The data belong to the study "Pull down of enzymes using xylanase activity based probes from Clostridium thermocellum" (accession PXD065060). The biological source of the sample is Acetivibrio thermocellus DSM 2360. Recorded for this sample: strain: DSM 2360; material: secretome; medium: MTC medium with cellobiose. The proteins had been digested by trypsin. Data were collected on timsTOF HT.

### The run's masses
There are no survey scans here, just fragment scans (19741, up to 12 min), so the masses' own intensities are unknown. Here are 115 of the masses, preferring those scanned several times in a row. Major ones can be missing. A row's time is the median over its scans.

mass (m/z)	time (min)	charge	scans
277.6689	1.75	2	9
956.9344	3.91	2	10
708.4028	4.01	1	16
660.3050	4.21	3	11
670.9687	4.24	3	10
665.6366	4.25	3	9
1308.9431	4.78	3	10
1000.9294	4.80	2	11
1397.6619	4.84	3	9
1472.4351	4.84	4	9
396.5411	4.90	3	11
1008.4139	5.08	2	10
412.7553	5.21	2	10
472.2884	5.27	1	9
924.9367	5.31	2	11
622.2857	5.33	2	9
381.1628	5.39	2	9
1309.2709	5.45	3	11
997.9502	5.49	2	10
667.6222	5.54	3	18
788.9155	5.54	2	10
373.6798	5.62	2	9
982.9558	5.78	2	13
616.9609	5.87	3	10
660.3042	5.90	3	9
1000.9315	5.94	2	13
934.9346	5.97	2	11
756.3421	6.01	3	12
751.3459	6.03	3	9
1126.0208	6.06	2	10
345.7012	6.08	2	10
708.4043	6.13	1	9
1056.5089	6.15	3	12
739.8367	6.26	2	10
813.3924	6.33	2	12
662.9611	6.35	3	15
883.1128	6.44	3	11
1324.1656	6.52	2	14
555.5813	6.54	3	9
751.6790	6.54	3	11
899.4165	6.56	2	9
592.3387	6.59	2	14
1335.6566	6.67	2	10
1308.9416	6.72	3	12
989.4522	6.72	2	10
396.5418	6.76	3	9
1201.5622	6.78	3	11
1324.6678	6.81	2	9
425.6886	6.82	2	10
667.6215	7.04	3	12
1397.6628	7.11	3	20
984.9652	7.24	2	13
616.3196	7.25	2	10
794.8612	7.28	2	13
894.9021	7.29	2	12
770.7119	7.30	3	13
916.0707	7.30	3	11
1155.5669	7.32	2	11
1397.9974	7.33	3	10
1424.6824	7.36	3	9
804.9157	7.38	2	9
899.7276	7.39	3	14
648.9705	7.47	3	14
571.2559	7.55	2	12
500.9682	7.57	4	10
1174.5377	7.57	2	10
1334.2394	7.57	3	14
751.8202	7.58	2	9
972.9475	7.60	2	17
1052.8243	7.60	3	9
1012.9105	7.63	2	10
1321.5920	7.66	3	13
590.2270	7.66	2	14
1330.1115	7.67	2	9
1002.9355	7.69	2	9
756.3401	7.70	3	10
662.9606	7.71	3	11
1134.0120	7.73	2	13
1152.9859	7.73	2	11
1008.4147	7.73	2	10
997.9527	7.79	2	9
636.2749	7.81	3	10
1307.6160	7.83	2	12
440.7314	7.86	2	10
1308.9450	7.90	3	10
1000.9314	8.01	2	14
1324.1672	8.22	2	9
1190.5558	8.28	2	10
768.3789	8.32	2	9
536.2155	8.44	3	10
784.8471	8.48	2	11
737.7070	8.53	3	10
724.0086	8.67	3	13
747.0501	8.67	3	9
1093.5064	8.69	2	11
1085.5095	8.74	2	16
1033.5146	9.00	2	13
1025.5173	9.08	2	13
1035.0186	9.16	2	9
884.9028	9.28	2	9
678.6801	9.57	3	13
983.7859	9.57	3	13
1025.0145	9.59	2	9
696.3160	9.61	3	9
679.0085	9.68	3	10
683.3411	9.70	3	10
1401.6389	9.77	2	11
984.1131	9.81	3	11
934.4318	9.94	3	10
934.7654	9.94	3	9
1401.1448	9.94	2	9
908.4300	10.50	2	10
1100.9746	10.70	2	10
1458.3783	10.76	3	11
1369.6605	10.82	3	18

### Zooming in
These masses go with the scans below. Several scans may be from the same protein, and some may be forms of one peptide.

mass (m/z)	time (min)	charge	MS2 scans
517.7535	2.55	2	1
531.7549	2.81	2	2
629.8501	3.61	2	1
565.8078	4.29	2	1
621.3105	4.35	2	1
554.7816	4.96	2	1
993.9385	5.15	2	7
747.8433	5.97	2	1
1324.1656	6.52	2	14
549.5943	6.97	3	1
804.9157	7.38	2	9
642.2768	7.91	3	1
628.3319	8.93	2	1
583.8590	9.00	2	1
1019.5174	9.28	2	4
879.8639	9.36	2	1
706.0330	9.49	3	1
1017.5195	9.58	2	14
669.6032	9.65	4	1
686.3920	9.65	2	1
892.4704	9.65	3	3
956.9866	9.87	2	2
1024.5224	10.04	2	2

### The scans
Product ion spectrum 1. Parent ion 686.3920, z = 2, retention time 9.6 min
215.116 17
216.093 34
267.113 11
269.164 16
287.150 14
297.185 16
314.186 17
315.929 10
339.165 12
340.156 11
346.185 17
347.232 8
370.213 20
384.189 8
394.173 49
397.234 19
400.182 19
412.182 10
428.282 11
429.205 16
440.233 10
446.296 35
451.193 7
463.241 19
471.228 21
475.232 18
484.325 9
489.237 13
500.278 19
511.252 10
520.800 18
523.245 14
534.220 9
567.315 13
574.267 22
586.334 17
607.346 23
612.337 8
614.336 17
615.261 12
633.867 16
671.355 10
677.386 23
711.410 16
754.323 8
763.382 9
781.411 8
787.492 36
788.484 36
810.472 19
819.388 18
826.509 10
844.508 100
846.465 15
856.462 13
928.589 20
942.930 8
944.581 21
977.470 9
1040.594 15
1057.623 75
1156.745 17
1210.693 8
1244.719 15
Proposed sequence: GASVNVGEVLVSLK
Match confidence: probable, 90%
Identified fragments: 844.51 [y8], 1057.62 [y10], 787.49 [y7], 446.30 [y4], 677.39 [prec-18^2], 400.18 [internal NVGE], 520.80 [y10-17^2], 429.21 [b5], 1040.59 [y10-17], 428.28 [y4-18], 412.18 [b5-17], 511.25 [b6-17], 826.51 [y8-18], 347.23 [y3]

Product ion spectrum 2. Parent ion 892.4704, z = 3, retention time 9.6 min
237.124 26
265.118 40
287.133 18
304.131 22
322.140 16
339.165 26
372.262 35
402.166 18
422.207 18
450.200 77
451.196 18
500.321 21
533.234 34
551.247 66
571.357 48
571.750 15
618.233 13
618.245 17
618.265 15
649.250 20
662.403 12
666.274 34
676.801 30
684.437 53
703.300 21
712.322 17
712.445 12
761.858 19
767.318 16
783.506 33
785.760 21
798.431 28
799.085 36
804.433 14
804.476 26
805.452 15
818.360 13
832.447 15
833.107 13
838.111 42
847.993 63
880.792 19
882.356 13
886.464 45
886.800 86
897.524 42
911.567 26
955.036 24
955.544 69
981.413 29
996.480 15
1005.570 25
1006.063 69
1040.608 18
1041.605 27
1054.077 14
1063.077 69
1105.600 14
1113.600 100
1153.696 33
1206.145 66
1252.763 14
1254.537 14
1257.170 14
Proposed sequence: YTGQTDTDVSGQVAVLEQVIAQKPK
Match confidence: confident, 99%
Identified fragments: 1113.60 [y21^2], 886.80 [prec-17^3], 450.20 [b4], 1063.08 [y20^2], 1206.15 [y23^2], 551.25 [b5], 847.99 [y16^2], 684.44 [y6], 571.36 [y5], 886.46 [prec-18^3], 838.11 [y24^3], 897.52 [y17^2], 265.12 [b2], 372.26 [y3], 533.23 [b5-18], 666.27 [b6], 1153.70 [y10], 783.51 [y7], 981.41 [b9], 804.48 [y15^2], 237.12 [a2], 911.57 [y8], 1005.57 [y19^2], 955.04 [y18^2], 304.13 [b3-18], 500.32 [y4], 649.25 [b6-17], 287.13 [internal TGQ], 1040.61 [y9], 322.14 [b3], 767.32 [b7], 1054.08 [y20-18^2], 804.43 [y23^3], 1252.76 [y11], 882.36 [b8], 662.40 [y12^2]

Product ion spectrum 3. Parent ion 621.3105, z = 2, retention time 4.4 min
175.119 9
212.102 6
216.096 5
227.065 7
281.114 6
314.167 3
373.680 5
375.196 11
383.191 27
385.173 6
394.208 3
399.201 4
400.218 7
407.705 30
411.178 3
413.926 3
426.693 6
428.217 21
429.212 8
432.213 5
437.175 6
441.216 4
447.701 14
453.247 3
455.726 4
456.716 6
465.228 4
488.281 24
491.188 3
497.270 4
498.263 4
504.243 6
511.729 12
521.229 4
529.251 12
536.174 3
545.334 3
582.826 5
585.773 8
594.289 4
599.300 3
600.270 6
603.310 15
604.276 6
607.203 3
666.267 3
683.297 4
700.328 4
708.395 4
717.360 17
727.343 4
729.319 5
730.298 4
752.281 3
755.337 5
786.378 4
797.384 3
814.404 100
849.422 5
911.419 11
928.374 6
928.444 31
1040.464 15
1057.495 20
Proposed sequence: ALENPNDIEAR
Match confidence: confident, 99%
Identified fragments: 814.40 [y7], 928.44 [y8], 407.71 [y7^2], 488.28 [y4], 428.22 [b4], 1057.50 [y9], 717.36 [y6], 603.31 [y5], 1040.46 [y9-17], 529.25 [y9^2], 375.20 [y3], 911.42 [y8-17], 175.12 [y1], 400.22 [a4], 212.10 [internal NP], 849.42 [b8-18], 455.73 [y8-18^2], 700.33 [y6-17], 797.38 [y7-17], 314.17 [b3]

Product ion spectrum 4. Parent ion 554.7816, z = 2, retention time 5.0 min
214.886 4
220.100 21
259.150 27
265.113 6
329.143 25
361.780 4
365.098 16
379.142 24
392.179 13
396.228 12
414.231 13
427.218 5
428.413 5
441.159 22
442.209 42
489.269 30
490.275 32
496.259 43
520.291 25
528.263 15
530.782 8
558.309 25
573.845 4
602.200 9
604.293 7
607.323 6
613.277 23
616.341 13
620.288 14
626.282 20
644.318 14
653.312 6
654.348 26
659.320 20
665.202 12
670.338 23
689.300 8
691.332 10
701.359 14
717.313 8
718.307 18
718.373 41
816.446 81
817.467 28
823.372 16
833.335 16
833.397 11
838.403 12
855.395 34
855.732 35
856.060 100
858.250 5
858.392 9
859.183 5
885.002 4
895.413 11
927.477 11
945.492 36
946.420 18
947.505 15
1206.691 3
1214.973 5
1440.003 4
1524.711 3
Proposed sequence: YEVIDNVEK
Match confidence: confident, 99%
Identified fragments: 816.45 [y7], 945.49 [y8], 489.27 [y4], 620.29 [b5], 392.18 [b3], 927.48 [y8-18], 833.40 [b7], 717.31 [b6-17], 604.29 [y5], 265.11 [a2]

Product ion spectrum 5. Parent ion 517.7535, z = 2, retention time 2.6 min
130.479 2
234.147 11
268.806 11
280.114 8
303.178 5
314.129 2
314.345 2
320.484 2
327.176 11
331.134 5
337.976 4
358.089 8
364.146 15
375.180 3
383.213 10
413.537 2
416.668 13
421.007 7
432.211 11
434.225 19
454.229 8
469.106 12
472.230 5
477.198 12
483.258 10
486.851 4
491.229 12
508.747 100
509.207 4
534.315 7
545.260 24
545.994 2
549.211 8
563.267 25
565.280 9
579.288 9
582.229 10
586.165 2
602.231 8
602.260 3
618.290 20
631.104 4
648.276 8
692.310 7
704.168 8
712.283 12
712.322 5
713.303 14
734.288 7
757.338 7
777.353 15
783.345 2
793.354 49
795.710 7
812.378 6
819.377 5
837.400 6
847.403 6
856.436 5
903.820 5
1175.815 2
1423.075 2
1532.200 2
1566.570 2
Proposed sequence: QLTEEEASK
Match confidence: confident, 99%
Identified fragments: 508.75 [prec-18^2], 793.35 [y7], 563.27 [y5], 545.26 [y5-18], 434.23 [y4], 713.30 [b6-17], 234.15 [y2], 454.23 [b4-18], 692.31 [y6], 712.32 [b6-18], 783.35 [b7-18]

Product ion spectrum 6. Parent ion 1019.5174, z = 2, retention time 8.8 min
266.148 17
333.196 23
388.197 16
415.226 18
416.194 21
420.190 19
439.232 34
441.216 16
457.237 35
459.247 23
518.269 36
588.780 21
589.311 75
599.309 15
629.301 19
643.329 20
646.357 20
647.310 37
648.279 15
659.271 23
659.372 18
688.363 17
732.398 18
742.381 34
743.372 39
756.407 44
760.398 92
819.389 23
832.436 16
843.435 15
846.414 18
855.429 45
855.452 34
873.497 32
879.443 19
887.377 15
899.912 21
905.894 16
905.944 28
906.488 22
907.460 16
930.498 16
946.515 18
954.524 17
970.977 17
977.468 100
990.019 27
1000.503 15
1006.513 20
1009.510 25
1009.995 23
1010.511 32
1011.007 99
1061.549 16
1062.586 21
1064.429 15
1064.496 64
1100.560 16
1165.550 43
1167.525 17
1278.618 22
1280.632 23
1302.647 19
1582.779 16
Proposed sequence: INTQW(kyn)LLTSGTTEANAWK
Match confidence: probable, 90%
Identified fragments: 977.47 [y9], 1011.01 [prec-17^2], 760.40 [b6], 589.31 [y5], 1064.50 [y10], 855.43 [y15^2], 1165.55 [y11], 743.37 [b6-17], 647.31 [b5], 518.27 [y4], 457.24 [b4], 439.23 [b4-18], 742.38 [b6-18], 873.50 [b7], 1010.51 [prec-18^2], 905.94 [y16^2], 819.39 [y7], 333.20 [y2], 1278.62 [y12], 1302.65 [b12-18], 629.30 [b5-18], 732.40 [a6], 846.41 [y15-18^2], 1061.55 [b9], 1100.56 [b10-18]

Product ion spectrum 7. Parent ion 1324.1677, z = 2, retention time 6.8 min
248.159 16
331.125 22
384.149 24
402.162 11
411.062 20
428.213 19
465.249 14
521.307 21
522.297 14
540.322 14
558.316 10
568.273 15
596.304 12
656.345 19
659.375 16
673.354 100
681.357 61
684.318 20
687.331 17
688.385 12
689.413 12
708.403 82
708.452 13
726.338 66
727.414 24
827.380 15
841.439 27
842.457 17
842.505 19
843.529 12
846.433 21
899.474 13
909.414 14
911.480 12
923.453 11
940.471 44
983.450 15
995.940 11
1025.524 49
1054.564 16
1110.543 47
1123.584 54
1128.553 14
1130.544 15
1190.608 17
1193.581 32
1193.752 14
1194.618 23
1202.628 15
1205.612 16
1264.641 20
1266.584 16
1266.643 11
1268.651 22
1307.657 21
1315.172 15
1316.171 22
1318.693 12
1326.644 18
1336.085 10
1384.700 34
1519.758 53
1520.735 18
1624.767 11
Proposed sequence: DGASAPQVTLSTPSAAPAPSPAPAQETK
Match confidence: probable, 90%
Identified fragments: 673.35 [y6], 726.34 [b8], 1123.58 [y23^2], 1519.76 [y16], 1025.52 [y10], 1110.54 [b12-18], 940.47 [b10], 841.44 [y8], 384.15 [b5-18], 331.13 [b4], 1264.64 [y13], 248.16 [y2], 1315.17 [prec-18^2], 1202.63 [y25^2], 827.38 [b9], 1128.55 [b12], 923.45 [b10-17], 402.16 [b5], 1266.64 [y27^2]

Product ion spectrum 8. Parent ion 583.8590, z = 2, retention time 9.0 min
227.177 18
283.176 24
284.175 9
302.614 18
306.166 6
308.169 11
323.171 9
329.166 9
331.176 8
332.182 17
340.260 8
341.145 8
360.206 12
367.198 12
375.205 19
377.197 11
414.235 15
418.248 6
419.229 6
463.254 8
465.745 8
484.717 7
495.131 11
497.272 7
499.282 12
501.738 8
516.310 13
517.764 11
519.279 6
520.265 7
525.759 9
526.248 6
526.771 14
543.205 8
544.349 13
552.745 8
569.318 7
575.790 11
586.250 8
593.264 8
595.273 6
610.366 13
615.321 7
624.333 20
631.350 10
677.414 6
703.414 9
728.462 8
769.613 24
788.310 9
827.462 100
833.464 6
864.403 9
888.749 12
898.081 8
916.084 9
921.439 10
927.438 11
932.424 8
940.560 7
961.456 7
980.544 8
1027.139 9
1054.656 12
Proposed sequence: LLLPVDNVVGK
Match confidence: probable, 90%
Identified fragments: 827.46 [y8], 624.33 [internal PVDNVV], 227.18 [b2], 414.24 [y8^2], 516.31 [y5], 499.28 [y5-17], 631.35 [y6], 340.26 [b3], 940.56 [y9]

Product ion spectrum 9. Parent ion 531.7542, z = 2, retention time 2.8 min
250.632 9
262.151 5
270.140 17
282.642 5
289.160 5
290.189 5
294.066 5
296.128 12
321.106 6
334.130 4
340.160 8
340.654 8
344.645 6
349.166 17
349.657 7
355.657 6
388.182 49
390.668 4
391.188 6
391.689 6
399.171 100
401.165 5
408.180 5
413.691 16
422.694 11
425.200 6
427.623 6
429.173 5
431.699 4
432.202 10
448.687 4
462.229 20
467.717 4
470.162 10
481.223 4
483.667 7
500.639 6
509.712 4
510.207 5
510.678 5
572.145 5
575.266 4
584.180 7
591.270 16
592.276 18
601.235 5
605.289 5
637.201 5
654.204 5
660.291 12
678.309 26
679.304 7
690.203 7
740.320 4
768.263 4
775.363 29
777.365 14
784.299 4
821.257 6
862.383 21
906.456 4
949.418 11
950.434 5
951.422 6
Proposed sequence: LSSPSEAESR
Match confidence: confident, 99%
Identified fragments: 388.18 [y7^2], 775.36 [y7], 678.31 [y6], 862.38 [y8], 462.23 [y4], 270.14 [b3-18], 591.27 [y5], 660.29 [y6-18], 949.42 [y9], 422.69 [y8-18^2], 391.19 [y3], 401.17 [internal SPSE], 262.15 [y2], 431.70 [y8^2]

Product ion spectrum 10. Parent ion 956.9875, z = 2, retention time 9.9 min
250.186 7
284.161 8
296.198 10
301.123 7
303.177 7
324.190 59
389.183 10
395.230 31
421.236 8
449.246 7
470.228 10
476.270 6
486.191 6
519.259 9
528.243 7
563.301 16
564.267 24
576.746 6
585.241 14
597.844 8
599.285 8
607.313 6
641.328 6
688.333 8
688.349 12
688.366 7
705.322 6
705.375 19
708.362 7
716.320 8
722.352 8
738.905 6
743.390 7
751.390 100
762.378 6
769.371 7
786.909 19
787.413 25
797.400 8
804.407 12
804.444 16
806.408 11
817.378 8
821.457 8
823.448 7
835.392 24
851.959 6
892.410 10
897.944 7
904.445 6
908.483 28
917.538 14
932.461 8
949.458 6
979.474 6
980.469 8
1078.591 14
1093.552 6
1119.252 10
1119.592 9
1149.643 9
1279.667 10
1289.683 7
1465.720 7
Proposed sequence: TSIFDAEAGISLNSNFVK
Match confidence: confident, 99%
Identified fragments: 908.48 [y8], 564.27 [b5], 835.39 [b8], 1078.59 [y10], 806.41 [y15^2], 892.41 [b9], 1149.64 [y11], 821.46 [y7], 797.40 [y15-18^2], 817.38 [b8-18], 284.16 [b3-18], 449.25 [b4], 708.36 [y6], 897.94 [y17-17^2]

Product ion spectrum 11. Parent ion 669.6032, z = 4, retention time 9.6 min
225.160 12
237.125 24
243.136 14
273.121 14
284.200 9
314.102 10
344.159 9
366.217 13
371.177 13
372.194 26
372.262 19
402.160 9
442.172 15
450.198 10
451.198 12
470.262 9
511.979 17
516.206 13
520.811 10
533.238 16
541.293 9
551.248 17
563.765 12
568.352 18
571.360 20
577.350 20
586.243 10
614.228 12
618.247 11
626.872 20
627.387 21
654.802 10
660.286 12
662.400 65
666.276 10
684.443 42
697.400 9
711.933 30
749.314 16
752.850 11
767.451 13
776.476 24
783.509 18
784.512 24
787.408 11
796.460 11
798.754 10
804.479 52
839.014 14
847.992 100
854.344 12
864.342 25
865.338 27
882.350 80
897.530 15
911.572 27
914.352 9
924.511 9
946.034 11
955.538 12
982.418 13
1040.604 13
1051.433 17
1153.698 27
The same neutral mass as scan 2, at another charge and at about the same time. Recurring here: scan 2's y7, y8, y9, y10, y12^2, y15^2, y16^2 and y17^2.
Proposed sequence: YTGQTDTDVSGQVAVLEQVIAQKPK
Match confidence: confident, 99%
Identified fragments: 847.99 [y16^2], 882.35 [b8], 662.40 [y12^2], 804.48 [y15^2], 684.44 [y6], 711.93 [y13^2], 1153.70 [y10], 865.34 [b8-18 13C], 911.57 [y8], 864.34 [b8-18], 237.13 [a2], 571.36 [y5], 577.35 [y10^2], 372.26 [y3], 783.51 [y7], 568.35 [y10-18^2], 551.25 [b5], 1051.43 [b10-17], 533.24 [b5-18], 749.31 [b7-18], 897.53 [y17^2], 243.14 [internal LE], 273.12 [internal SGQ], 1040.60 [y9], 767.45 [y14-17^2], 946.03 [y18-18^2], 450.20 [b4], 666.28 [b6], 520.81 [y9^2], 284.20 [internal AVL], 470.26 [internal VLEQ], 402.16 [internal GQTD]

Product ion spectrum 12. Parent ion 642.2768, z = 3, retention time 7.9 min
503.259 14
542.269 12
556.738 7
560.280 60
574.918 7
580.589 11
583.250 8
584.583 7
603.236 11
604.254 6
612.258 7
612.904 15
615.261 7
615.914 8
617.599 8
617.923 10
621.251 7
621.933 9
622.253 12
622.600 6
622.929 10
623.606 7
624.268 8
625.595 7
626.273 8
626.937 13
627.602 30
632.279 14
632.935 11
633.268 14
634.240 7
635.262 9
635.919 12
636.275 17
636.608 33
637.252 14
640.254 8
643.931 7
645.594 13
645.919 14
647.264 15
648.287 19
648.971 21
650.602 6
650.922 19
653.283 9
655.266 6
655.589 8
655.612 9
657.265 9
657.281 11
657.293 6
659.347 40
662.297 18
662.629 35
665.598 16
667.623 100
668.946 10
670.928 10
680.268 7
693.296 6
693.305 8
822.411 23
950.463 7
Proposed sequence: unassigned

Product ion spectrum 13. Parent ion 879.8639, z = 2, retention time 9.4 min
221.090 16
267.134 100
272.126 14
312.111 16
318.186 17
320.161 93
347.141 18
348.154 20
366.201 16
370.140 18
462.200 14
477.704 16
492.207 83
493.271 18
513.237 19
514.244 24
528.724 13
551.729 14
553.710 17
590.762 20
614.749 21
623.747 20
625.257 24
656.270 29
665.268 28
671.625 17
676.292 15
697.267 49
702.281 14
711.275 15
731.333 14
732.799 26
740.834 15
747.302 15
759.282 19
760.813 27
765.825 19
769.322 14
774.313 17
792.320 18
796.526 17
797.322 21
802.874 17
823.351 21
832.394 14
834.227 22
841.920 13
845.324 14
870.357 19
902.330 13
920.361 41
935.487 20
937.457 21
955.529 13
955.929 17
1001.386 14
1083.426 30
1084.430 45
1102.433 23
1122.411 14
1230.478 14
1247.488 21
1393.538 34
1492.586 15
Proposed sequence: GYVGDPSDEYYM(ox)VTF
Match confidence: confident, 99%
Identified fragments: 267.13 [y2], 320.16 [b3], 492.21 [b5], 920.36 [b9], 1393.54 [b12], 1083.43 [b10], 513.24 [y4], 221.09 [b2], 366.20 [y3], 676.29 [b7], 1492.59 [b13]

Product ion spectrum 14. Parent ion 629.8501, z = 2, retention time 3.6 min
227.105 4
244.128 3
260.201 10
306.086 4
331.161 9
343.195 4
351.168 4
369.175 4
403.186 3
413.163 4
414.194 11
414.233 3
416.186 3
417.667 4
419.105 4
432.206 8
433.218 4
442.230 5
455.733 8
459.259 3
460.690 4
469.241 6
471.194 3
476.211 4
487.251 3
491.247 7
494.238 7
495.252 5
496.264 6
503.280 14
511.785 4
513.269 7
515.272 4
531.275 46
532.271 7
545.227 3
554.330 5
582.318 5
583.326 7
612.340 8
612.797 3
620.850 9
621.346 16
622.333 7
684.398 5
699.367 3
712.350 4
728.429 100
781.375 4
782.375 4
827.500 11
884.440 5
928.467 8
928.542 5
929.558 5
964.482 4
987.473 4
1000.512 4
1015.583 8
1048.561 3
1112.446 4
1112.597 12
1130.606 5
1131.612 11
Proposed sequence: KDSTVPAGATAIK
Match confidence: confident, 99%
Identified fragments: 728.43 [y8], 531.28 [b5], 621.35 [prec-17^2], 503.28 [a5], 1112.60 [b12], 827.50 [y9], 414.19 [b4-18], 260.20 [y2], 331.16 [b3], 620.85 [prec-18^2], 455.73 [b10-18^2], 1015.58 [y11], 928.47 [b10], 432.21 [b4], 491.25 [b11-18^2], 513.27 [b5-18], 469.24 [internal PAGATA], 928.54 [y10], 1130.61 [y12], 227.11 [b2-17], 699.37 [b7], 244.13 [b2]

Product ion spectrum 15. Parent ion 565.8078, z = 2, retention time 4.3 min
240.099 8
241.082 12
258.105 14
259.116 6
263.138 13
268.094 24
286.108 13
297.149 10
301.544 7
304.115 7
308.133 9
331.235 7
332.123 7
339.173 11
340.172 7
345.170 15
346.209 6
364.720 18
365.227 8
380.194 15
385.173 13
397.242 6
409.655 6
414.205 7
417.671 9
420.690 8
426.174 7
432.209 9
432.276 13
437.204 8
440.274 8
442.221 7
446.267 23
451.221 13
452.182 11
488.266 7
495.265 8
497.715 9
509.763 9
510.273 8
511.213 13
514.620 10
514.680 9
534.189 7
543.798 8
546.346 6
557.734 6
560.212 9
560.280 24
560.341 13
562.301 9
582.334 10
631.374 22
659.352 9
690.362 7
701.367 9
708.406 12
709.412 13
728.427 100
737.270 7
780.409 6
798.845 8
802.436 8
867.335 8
Proposed sequence: DSTVPAGATAIK
Match confidence: confident, 99%
Identified fragments: 728.43 [y8], 631.37 [y7], 364.72 [y8^2], 286.11 [b3-18], 385.17 [b4-18], 560.34 [y6], 432.28 [y4], 331.24 [y3], 304.12 [b3]

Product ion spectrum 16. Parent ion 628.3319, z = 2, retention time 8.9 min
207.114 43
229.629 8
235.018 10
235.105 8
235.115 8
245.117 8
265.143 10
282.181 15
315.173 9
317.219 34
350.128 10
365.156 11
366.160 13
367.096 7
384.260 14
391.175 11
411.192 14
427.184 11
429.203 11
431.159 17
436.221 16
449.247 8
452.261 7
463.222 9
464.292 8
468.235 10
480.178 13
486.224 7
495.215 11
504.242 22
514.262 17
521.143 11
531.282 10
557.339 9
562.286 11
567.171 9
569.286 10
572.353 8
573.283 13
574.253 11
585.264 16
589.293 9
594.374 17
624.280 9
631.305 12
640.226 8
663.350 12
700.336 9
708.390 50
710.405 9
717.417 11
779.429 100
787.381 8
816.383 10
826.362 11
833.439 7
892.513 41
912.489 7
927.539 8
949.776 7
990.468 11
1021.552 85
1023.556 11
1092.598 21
Proposed sequence: YAEIADYIGLK
Match confidence: confident, 99%
Identified fragments: 779.43 [y7], 1021.55 [y9], 708.39 [y6], 207.11 [a2], 892.51 [y8], 317.22 [y3], 1092.60 [y10], 826.36 [b7], 235.11 [b2]

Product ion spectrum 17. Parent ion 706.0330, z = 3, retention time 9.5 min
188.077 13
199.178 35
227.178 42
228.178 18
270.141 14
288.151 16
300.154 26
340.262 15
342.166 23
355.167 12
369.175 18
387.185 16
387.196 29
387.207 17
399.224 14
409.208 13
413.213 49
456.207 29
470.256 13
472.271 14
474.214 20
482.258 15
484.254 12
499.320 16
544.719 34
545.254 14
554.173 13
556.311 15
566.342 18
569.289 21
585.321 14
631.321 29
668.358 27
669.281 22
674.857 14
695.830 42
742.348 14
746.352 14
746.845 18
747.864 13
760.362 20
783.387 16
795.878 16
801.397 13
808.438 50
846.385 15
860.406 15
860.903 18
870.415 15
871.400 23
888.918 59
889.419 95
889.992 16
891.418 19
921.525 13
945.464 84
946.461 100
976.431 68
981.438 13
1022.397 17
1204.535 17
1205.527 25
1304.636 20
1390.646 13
Proposed sequence: ILIGEVTSVDISEEFAHEK
Match confidence: confident, 99%
Identified fragments: 889.42 [y7], 945.46 [y17^2], 976.43 [y8], 888.92 [y16^2], 413.21 [y3], 227.18 [b2], 695.83 [y12^2], 199.18 [a2], 631.32 [y5], 300.15 [internal IGE], 871.40 [y7-18], 760.36 [y6], 860.90 [y15^2 13C], 1204.54 [y10], 795.88 [y14^2], 387.19 [internal GEVT], 340.26 [b3], 860.41 [y15^2], 742.35 [y6-18], 746.35 [y13^2], 399.22 [internal IGEV], 545.25 [y9^2], 1390.65 [y12], 484.25 [y4]

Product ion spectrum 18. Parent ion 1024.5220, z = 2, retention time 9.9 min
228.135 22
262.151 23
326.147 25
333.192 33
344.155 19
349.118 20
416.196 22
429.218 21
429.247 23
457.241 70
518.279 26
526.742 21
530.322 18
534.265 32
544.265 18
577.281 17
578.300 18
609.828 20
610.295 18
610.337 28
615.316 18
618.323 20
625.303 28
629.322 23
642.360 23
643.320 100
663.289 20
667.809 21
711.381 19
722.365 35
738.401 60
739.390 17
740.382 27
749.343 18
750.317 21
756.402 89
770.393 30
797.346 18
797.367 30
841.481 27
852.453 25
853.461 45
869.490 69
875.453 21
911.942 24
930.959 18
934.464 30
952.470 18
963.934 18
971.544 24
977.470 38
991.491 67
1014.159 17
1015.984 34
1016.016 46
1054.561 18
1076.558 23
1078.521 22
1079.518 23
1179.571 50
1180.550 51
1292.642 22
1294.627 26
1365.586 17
Against scan 6, this peptide measures about 10.01 Da heavier. The peaks in common include that scan's b4, y2 and y4.
Proposed sequence: INTQWLLTSGTTE(me)ANAWK
Match confidence: probable, 85%
Identified fragments: 643.32 [b5], 756.40 [b6], 457.24 [b4], 869.49 [b7], 991.49 [y9], 738.40 [b6-18], 1179.57 [y11], 1016.02 [prec-17^2], 333.19 [y2], 934.46 [y8], 625.30 [b5-18], 518.28 [y4], 326.15 [internal NTQ-18], 852.45 [b7-17], 1079.52 [y10 13C], 429.25 [a4], 416.20 [internal TQW], 1078.52 [y10], 1292.64 [y12], 228.14 [b2], 344.16 [internal NTQ], 739.39 [b6-17]

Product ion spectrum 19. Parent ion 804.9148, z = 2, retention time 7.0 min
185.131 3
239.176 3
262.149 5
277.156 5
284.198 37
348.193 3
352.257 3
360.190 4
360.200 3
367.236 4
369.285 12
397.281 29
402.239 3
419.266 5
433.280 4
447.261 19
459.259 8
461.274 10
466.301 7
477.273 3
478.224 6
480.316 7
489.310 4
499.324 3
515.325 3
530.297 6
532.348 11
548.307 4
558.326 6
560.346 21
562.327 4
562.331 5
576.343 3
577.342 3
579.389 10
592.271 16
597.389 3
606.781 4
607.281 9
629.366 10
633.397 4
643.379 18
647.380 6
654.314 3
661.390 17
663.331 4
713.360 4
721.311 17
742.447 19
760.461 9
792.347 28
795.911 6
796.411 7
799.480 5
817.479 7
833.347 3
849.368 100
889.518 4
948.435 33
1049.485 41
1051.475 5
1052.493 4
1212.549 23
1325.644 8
Proposed sequence: IAVLYTVGAENSESR
Match confidence: confident, 99%
Identified fragments: 849.37 [y8], 1049.49 [y10], 284.20 [b3], 948.44 [y9], 397.28 [b4], 792.35 [y7], 1212.55 [y11], 560.35 [b5], 742.45 [b7-18], 447.26 [internal AVLY], 643.38 [b6-18], 661.39 [b6], 721.31 [y6], 592.27 [y5], 369.29 [a4], 532.35 [a5], 760.46 [b7], 1325.64 [y12], 817.48 [b8], 796.41 [prec-17^2], 795.91 [prec-18^2], 478.22 [y4], 277.16 [internal LY], 799.48 [b8-18], 262.15 [y2], 606.78 [y11^2], 633.40 [a6], 663.33 [y12^2], 477.27 [internal VLYT], 654.31 [y12-18^2], 185.13 [b2]

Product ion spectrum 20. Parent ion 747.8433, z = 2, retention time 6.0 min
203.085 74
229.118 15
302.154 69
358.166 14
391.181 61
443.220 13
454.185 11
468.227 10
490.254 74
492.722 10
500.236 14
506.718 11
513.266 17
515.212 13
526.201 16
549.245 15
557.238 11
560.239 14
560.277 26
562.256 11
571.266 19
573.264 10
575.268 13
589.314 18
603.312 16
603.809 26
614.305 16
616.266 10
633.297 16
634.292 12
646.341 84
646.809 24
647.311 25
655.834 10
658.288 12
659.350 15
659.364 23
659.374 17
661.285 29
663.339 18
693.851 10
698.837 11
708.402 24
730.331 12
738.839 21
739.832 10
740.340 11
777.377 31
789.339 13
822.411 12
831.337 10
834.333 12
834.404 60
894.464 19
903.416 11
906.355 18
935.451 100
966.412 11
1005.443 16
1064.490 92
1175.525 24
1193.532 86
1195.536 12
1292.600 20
Proposed sequence: MAVEETGMGVVEDK
Match confidence: confident, 99%
Identified fragments: 935.45 [y9], 1064.49 [y10], 1193.53 [y11], 646.34 [y6], 490.25 [y4], 203.09 [b2], 302.15 [b3], 391.18 [y3], 834.40 [y8], 777.38 [y7], 661.29 [b6], 647.31 [y12^2 13C], 1175.53 [y11-18], 646.81 [y12^2], 738.84 [prec-18^2], 1292.60 [y12], 589.31 [y5], 906.36 [b9], 1005.44 [b10], 229.12 [internal VE], 560.24 [b5], 831.34 [b8-18], 468.23 [y9^2]

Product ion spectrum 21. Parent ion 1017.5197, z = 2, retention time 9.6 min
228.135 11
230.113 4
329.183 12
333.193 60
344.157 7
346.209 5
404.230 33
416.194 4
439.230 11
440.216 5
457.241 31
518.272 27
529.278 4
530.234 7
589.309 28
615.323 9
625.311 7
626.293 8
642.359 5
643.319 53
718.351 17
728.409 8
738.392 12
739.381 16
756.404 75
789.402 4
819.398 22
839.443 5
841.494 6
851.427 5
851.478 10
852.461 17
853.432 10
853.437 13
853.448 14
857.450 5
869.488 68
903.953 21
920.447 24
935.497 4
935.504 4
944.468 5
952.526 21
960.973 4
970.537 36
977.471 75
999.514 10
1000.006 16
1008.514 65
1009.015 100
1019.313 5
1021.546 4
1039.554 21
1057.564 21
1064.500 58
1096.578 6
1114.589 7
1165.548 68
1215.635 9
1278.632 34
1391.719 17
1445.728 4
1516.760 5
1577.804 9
Compared with scan 6, the neutral mass is about 4.00 Da lighter. Recurring here: scan 6's y2, y4, y5, y7, y9, y10, y11 and y12. Moved by the same mass, divided by the ion's charge: that scan's b5 to 643.32, b6 to 756.40, b7 to 869.49, b9 to 1057.56, y15^2 to 853.43.
Proposed sequence: INTQWLLTSGTTEANAWK
Match confidence: confident, 99%
Identified fragments: 1009.02 [prec-18^2 13C], 977.47 [y9], 756.40 [b6], 869.49 [b7], 1165.55 [y11], 1008.51 [prec-18^2], 333.19 [y2], 1064.50 [y10], 643.32 [b5], 970.54 [b8], 1278.63 [y12], 404.23 [y3], 457.24 [b4], 589.31 [y5], 518.27 [y4], 920.45 [y8], 819.40 [y7], 903.95 [y16^2], 952.53 [b8-18], 1057.56 [b9], 1039.55 [b9-18], 718.35 [y6], 852.46 [b7-17], 1391.72 [y13], 739.38 [b6-17], 329.18 [b3], 738.39 [b6-18], 439.23 [b4-18], 228.14 [b2], 853.43 [y15^2], 851.48 [b7-18], 615.32 [a5], 1215.64 [b11], 1577.80 [y14], 626.29 [b5-17], 728.41 [a6], 530.23 [internal NTQW], 625.31 [b5-18], 1114.59 [b10], 344.16 [internal NTQ], 1096.58 [b10-18], 841.49 [a7], 440.22 [b4-17], 1516.76 [b14], 960.97 [y17^2], 230.11 [internal TQ], 529.28 [internal TQWL], 1445.73 [b13], 416.19 [internal TQW], 789.40 [y14^2]

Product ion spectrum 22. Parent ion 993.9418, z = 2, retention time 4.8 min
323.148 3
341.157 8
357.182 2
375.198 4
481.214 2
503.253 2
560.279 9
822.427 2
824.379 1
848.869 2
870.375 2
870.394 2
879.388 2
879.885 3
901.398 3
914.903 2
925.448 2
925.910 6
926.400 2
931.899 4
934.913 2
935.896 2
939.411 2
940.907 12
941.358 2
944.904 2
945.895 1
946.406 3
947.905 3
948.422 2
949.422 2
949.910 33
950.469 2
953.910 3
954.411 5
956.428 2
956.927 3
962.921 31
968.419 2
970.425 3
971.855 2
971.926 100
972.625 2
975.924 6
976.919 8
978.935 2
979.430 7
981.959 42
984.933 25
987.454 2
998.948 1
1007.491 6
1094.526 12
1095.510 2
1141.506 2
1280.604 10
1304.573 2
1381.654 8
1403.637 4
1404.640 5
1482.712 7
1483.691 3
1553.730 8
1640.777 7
Proposed sequence: unknown

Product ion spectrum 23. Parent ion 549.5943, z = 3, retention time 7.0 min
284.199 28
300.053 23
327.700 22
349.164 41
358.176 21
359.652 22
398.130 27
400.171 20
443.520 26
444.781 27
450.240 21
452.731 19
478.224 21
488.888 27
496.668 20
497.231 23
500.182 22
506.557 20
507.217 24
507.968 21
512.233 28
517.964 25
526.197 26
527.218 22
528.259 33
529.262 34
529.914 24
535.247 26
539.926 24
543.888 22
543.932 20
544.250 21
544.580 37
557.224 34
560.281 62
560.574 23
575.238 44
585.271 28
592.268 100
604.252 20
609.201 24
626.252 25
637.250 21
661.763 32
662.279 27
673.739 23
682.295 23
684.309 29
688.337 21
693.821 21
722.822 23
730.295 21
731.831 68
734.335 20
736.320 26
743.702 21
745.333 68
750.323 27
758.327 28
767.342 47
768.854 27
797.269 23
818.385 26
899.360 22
Proposed sequence: IAVLYTVGAENSESR and a calcium ion in place of two protons (+37.947 Da), position not fixed by the fragments
Match confidence: unlikely, 25%
Identified fragments: 592.27 [y5], 731.83 [y13^2], 767.34 [y14^2], 575.24 [y5-17], 284.20 [b3], 758.33 [y14-18^2], 722.82 [y13-18^2], 682.30 [y12^2], 478.22 [y4]

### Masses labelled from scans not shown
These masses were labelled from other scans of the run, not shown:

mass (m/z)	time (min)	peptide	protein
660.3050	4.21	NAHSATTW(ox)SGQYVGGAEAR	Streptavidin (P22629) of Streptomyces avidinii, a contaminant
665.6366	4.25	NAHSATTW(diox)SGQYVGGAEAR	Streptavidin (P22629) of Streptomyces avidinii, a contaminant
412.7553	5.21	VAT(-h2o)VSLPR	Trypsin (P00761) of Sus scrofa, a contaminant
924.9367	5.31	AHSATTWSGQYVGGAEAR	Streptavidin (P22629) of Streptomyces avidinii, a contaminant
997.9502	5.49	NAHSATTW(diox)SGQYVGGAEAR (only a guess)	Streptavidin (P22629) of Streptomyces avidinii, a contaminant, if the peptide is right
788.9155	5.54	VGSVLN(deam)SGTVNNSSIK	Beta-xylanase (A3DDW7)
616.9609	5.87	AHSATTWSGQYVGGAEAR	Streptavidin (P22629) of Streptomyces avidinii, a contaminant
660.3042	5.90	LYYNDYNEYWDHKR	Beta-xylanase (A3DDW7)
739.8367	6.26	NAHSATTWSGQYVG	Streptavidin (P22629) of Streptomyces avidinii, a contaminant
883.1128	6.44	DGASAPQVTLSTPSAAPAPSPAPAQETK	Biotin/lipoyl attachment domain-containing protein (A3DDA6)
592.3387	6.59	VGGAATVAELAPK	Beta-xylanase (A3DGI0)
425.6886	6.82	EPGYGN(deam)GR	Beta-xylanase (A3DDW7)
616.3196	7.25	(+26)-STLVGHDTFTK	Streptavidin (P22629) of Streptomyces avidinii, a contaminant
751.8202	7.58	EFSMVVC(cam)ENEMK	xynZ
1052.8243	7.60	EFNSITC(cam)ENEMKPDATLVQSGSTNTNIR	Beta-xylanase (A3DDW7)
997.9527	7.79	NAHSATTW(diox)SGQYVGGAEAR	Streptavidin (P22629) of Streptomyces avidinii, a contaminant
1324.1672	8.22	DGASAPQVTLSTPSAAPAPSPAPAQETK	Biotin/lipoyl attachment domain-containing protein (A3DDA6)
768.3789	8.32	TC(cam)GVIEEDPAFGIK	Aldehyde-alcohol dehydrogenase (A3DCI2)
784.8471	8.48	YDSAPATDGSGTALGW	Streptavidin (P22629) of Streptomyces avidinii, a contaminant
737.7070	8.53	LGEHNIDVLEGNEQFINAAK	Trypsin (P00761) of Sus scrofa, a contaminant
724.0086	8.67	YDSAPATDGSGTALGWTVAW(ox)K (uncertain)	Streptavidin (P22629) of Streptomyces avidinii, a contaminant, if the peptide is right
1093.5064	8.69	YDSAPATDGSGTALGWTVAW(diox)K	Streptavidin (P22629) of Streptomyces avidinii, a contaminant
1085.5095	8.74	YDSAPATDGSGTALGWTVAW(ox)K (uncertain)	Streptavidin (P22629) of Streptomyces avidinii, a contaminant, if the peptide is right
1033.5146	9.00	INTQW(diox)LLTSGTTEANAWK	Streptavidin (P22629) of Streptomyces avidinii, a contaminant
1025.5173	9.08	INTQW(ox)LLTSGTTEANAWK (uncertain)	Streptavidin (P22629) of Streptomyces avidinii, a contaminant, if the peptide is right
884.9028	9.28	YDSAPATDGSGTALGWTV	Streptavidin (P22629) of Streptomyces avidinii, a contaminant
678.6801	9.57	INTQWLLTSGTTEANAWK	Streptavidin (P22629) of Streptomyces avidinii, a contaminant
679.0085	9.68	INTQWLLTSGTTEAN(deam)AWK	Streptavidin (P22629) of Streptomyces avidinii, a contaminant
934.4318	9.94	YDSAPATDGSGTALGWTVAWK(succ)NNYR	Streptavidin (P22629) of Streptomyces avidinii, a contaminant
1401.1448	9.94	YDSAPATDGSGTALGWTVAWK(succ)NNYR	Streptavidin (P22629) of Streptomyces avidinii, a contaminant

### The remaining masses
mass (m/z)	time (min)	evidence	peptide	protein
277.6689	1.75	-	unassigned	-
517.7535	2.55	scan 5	QLTEEEASK	PpiC-type peptidyl-prolyl cis-trans isomerase (A3DCW2)
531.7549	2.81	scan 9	LSSPSEAESR	PpiC-type peptidyl-prolyl cis-trans isomerase (A3DCW2)
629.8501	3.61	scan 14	KDSTVPAGATAIK	Biotin/lipoyl attachment domain-containing protein (A3DDA6)
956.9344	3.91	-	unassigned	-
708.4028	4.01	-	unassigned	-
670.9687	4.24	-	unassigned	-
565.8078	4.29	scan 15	DSTVPAGATAIK	Biotin/lipoyl attachment domain-containing protein (A3DDA6)
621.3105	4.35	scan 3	ALENPNDIEAR	Iron-containing alcohol dehydrogenase (A3DCF3)
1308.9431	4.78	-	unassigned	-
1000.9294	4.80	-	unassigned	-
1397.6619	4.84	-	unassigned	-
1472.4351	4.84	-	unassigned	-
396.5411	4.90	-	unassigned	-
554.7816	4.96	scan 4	YEVIDNVEK	Aldehyde-alcohol dehydrogenase (A3DCI2)
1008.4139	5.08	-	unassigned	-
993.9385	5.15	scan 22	unassigned	-
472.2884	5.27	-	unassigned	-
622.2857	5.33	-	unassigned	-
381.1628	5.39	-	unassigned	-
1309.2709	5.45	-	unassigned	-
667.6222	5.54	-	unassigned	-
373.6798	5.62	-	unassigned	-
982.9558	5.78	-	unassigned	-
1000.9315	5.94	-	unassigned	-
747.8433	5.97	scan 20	MAVEETGMGVVEDK	Aldehyde-alcohol dehydrogenase (A3DCI2)
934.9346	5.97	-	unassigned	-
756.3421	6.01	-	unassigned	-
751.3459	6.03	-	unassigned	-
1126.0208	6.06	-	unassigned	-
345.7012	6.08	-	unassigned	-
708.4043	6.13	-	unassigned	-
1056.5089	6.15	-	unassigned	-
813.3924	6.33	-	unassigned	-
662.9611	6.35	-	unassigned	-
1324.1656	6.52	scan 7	DGASAPQVTLSTPSAAPAPSPAPAQETK	Biotin/lipoyl attachment domain-containing protein (A3DDA6)
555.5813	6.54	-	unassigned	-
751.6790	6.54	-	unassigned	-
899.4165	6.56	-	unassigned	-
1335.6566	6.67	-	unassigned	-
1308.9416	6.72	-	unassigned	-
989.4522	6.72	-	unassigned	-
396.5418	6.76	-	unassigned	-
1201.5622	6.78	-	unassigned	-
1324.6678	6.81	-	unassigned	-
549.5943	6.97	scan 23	IAVLYTVGAENSESR plus a calcium ion in place of two protons (+37.947 Da), site not determined (only a guess)	Periplasmic binding protein/LacI transcriptional regulator (A3DCF2), if the peptide is right
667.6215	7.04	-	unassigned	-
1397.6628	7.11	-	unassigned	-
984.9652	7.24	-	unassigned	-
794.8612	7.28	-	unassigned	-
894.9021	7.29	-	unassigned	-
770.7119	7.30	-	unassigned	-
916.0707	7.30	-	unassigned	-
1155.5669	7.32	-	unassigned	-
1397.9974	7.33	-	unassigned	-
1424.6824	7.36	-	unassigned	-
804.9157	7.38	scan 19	IAVLYTVGAENSESR	Periplasmic binding protein/LacI transcriptional regulator (A3DCF2)
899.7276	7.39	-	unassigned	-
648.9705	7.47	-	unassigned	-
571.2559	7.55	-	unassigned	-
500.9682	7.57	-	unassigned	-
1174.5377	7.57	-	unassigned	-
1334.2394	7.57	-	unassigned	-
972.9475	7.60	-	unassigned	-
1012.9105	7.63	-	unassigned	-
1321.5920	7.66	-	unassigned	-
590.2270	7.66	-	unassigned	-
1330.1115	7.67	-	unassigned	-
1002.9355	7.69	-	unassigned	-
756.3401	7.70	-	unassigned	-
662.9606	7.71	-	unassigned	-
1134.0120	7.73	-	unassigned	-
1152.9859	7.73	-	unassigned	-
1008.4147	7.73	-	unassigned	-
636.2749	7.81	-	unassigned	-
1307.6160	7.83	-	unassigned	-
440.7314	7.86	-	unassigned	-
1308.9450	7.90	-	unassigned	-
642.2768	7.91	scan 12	unassigned	-
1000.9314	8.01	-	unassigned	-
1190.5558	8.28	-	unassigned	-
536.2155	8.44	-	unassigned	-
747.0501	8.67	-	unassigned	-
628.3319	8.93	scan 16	YAEIADYIGLK	Aldehyde-alcohol dehydrogenase (A3DCI2)
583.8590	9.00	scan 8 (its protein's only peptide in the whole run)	LLLPVDNVVGK	pgk (rests on one peptide)
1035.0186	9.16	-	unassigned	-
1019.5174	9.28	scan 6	INTQW(kyn)LLTSGTTEANAWK	Streptavidin (P22629) of Streptomyces avidinii, a contaminant
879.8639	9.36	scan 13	GYVGDPSDEYYM(ox)VTF	Periplasmic binding protein/LacI transcriptional regulator (A3DCF2)
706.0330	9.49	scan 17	ILIGEVTSVDISEEFAHEK	Aldehyde-alcohol dehydrogenase (A3DCI2)
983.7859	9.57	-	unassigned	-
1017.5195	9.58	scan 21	INTQWLLTSGTTEANAWK	Streptavidin (P22629) of Streptomyces avidinii, a contaminant
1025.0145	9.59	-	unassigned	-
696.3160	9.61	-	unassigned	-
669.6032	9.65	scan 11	YTGQTDTDVSGQVAVLEQVIAQKPK	Periplasmic binding protein/LacI transcriptional regulator (A3DCF2)
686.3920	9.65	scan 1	GASVNVGEVLVSLK	Biotin/lipoyl attachment domain-containing protein (A3DDA6)
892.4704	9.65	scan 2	YTGQTDTDVSGQVAVLEQVIAQKPK	Periplasmic binding protein/LacI transcriptional regulator (A3DCF2)
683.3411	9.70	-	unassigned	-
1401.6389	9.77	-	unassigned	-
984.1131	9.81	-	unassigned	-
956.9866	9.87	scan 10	TSIFDAEAGISLNSNFVK	Glyceraldehyde-3-phosphate dehydrogenase (A3DBP9)
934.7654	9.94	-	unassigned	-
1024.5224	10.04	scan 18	INTQWLLTSGTTE(me)ANAWK	Streptavidin (P22629) of Streptomyces avidinii, a contaminant
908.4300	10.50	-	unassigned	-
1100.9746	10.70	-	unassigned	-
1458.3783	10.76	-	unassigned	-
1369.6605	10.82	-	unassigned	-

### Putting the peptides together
- Scans 1, 7, 14 and 15: 4 peptides of Biotin/lipoyl attachment domain-containing protein (Cthe_0700, A3DDA6). These scans cover residues 22-49, 55-67 and 119-132 of its 132 residues.
- Scans 2, 11, 13 and 19: 3 peptides of Periplasmic binding protein/LacI transcriptional regulator (Cthe_0393, A3DCF2). These scans cover residues 33-47, 74-98 and 165-179 of its 321 residues. Scan 23 may belong here too.
- Scans 4, 16, 17 and 20: 4 peptides of Aldehyde-alcohol dehydrogenase (Cthe_0423, A3DCI2). These scans cover residues 8-16, 60-73, 324-342 and 782-792 of its 873 residues.
- Scans 5 and 9: 2 peptides of PpiC-type peptidyl-prolyl cis-trans isomerase (Cthe_0555, A3DCW2). These scans cover residues 47-55 and 152-161 of its 413 residues.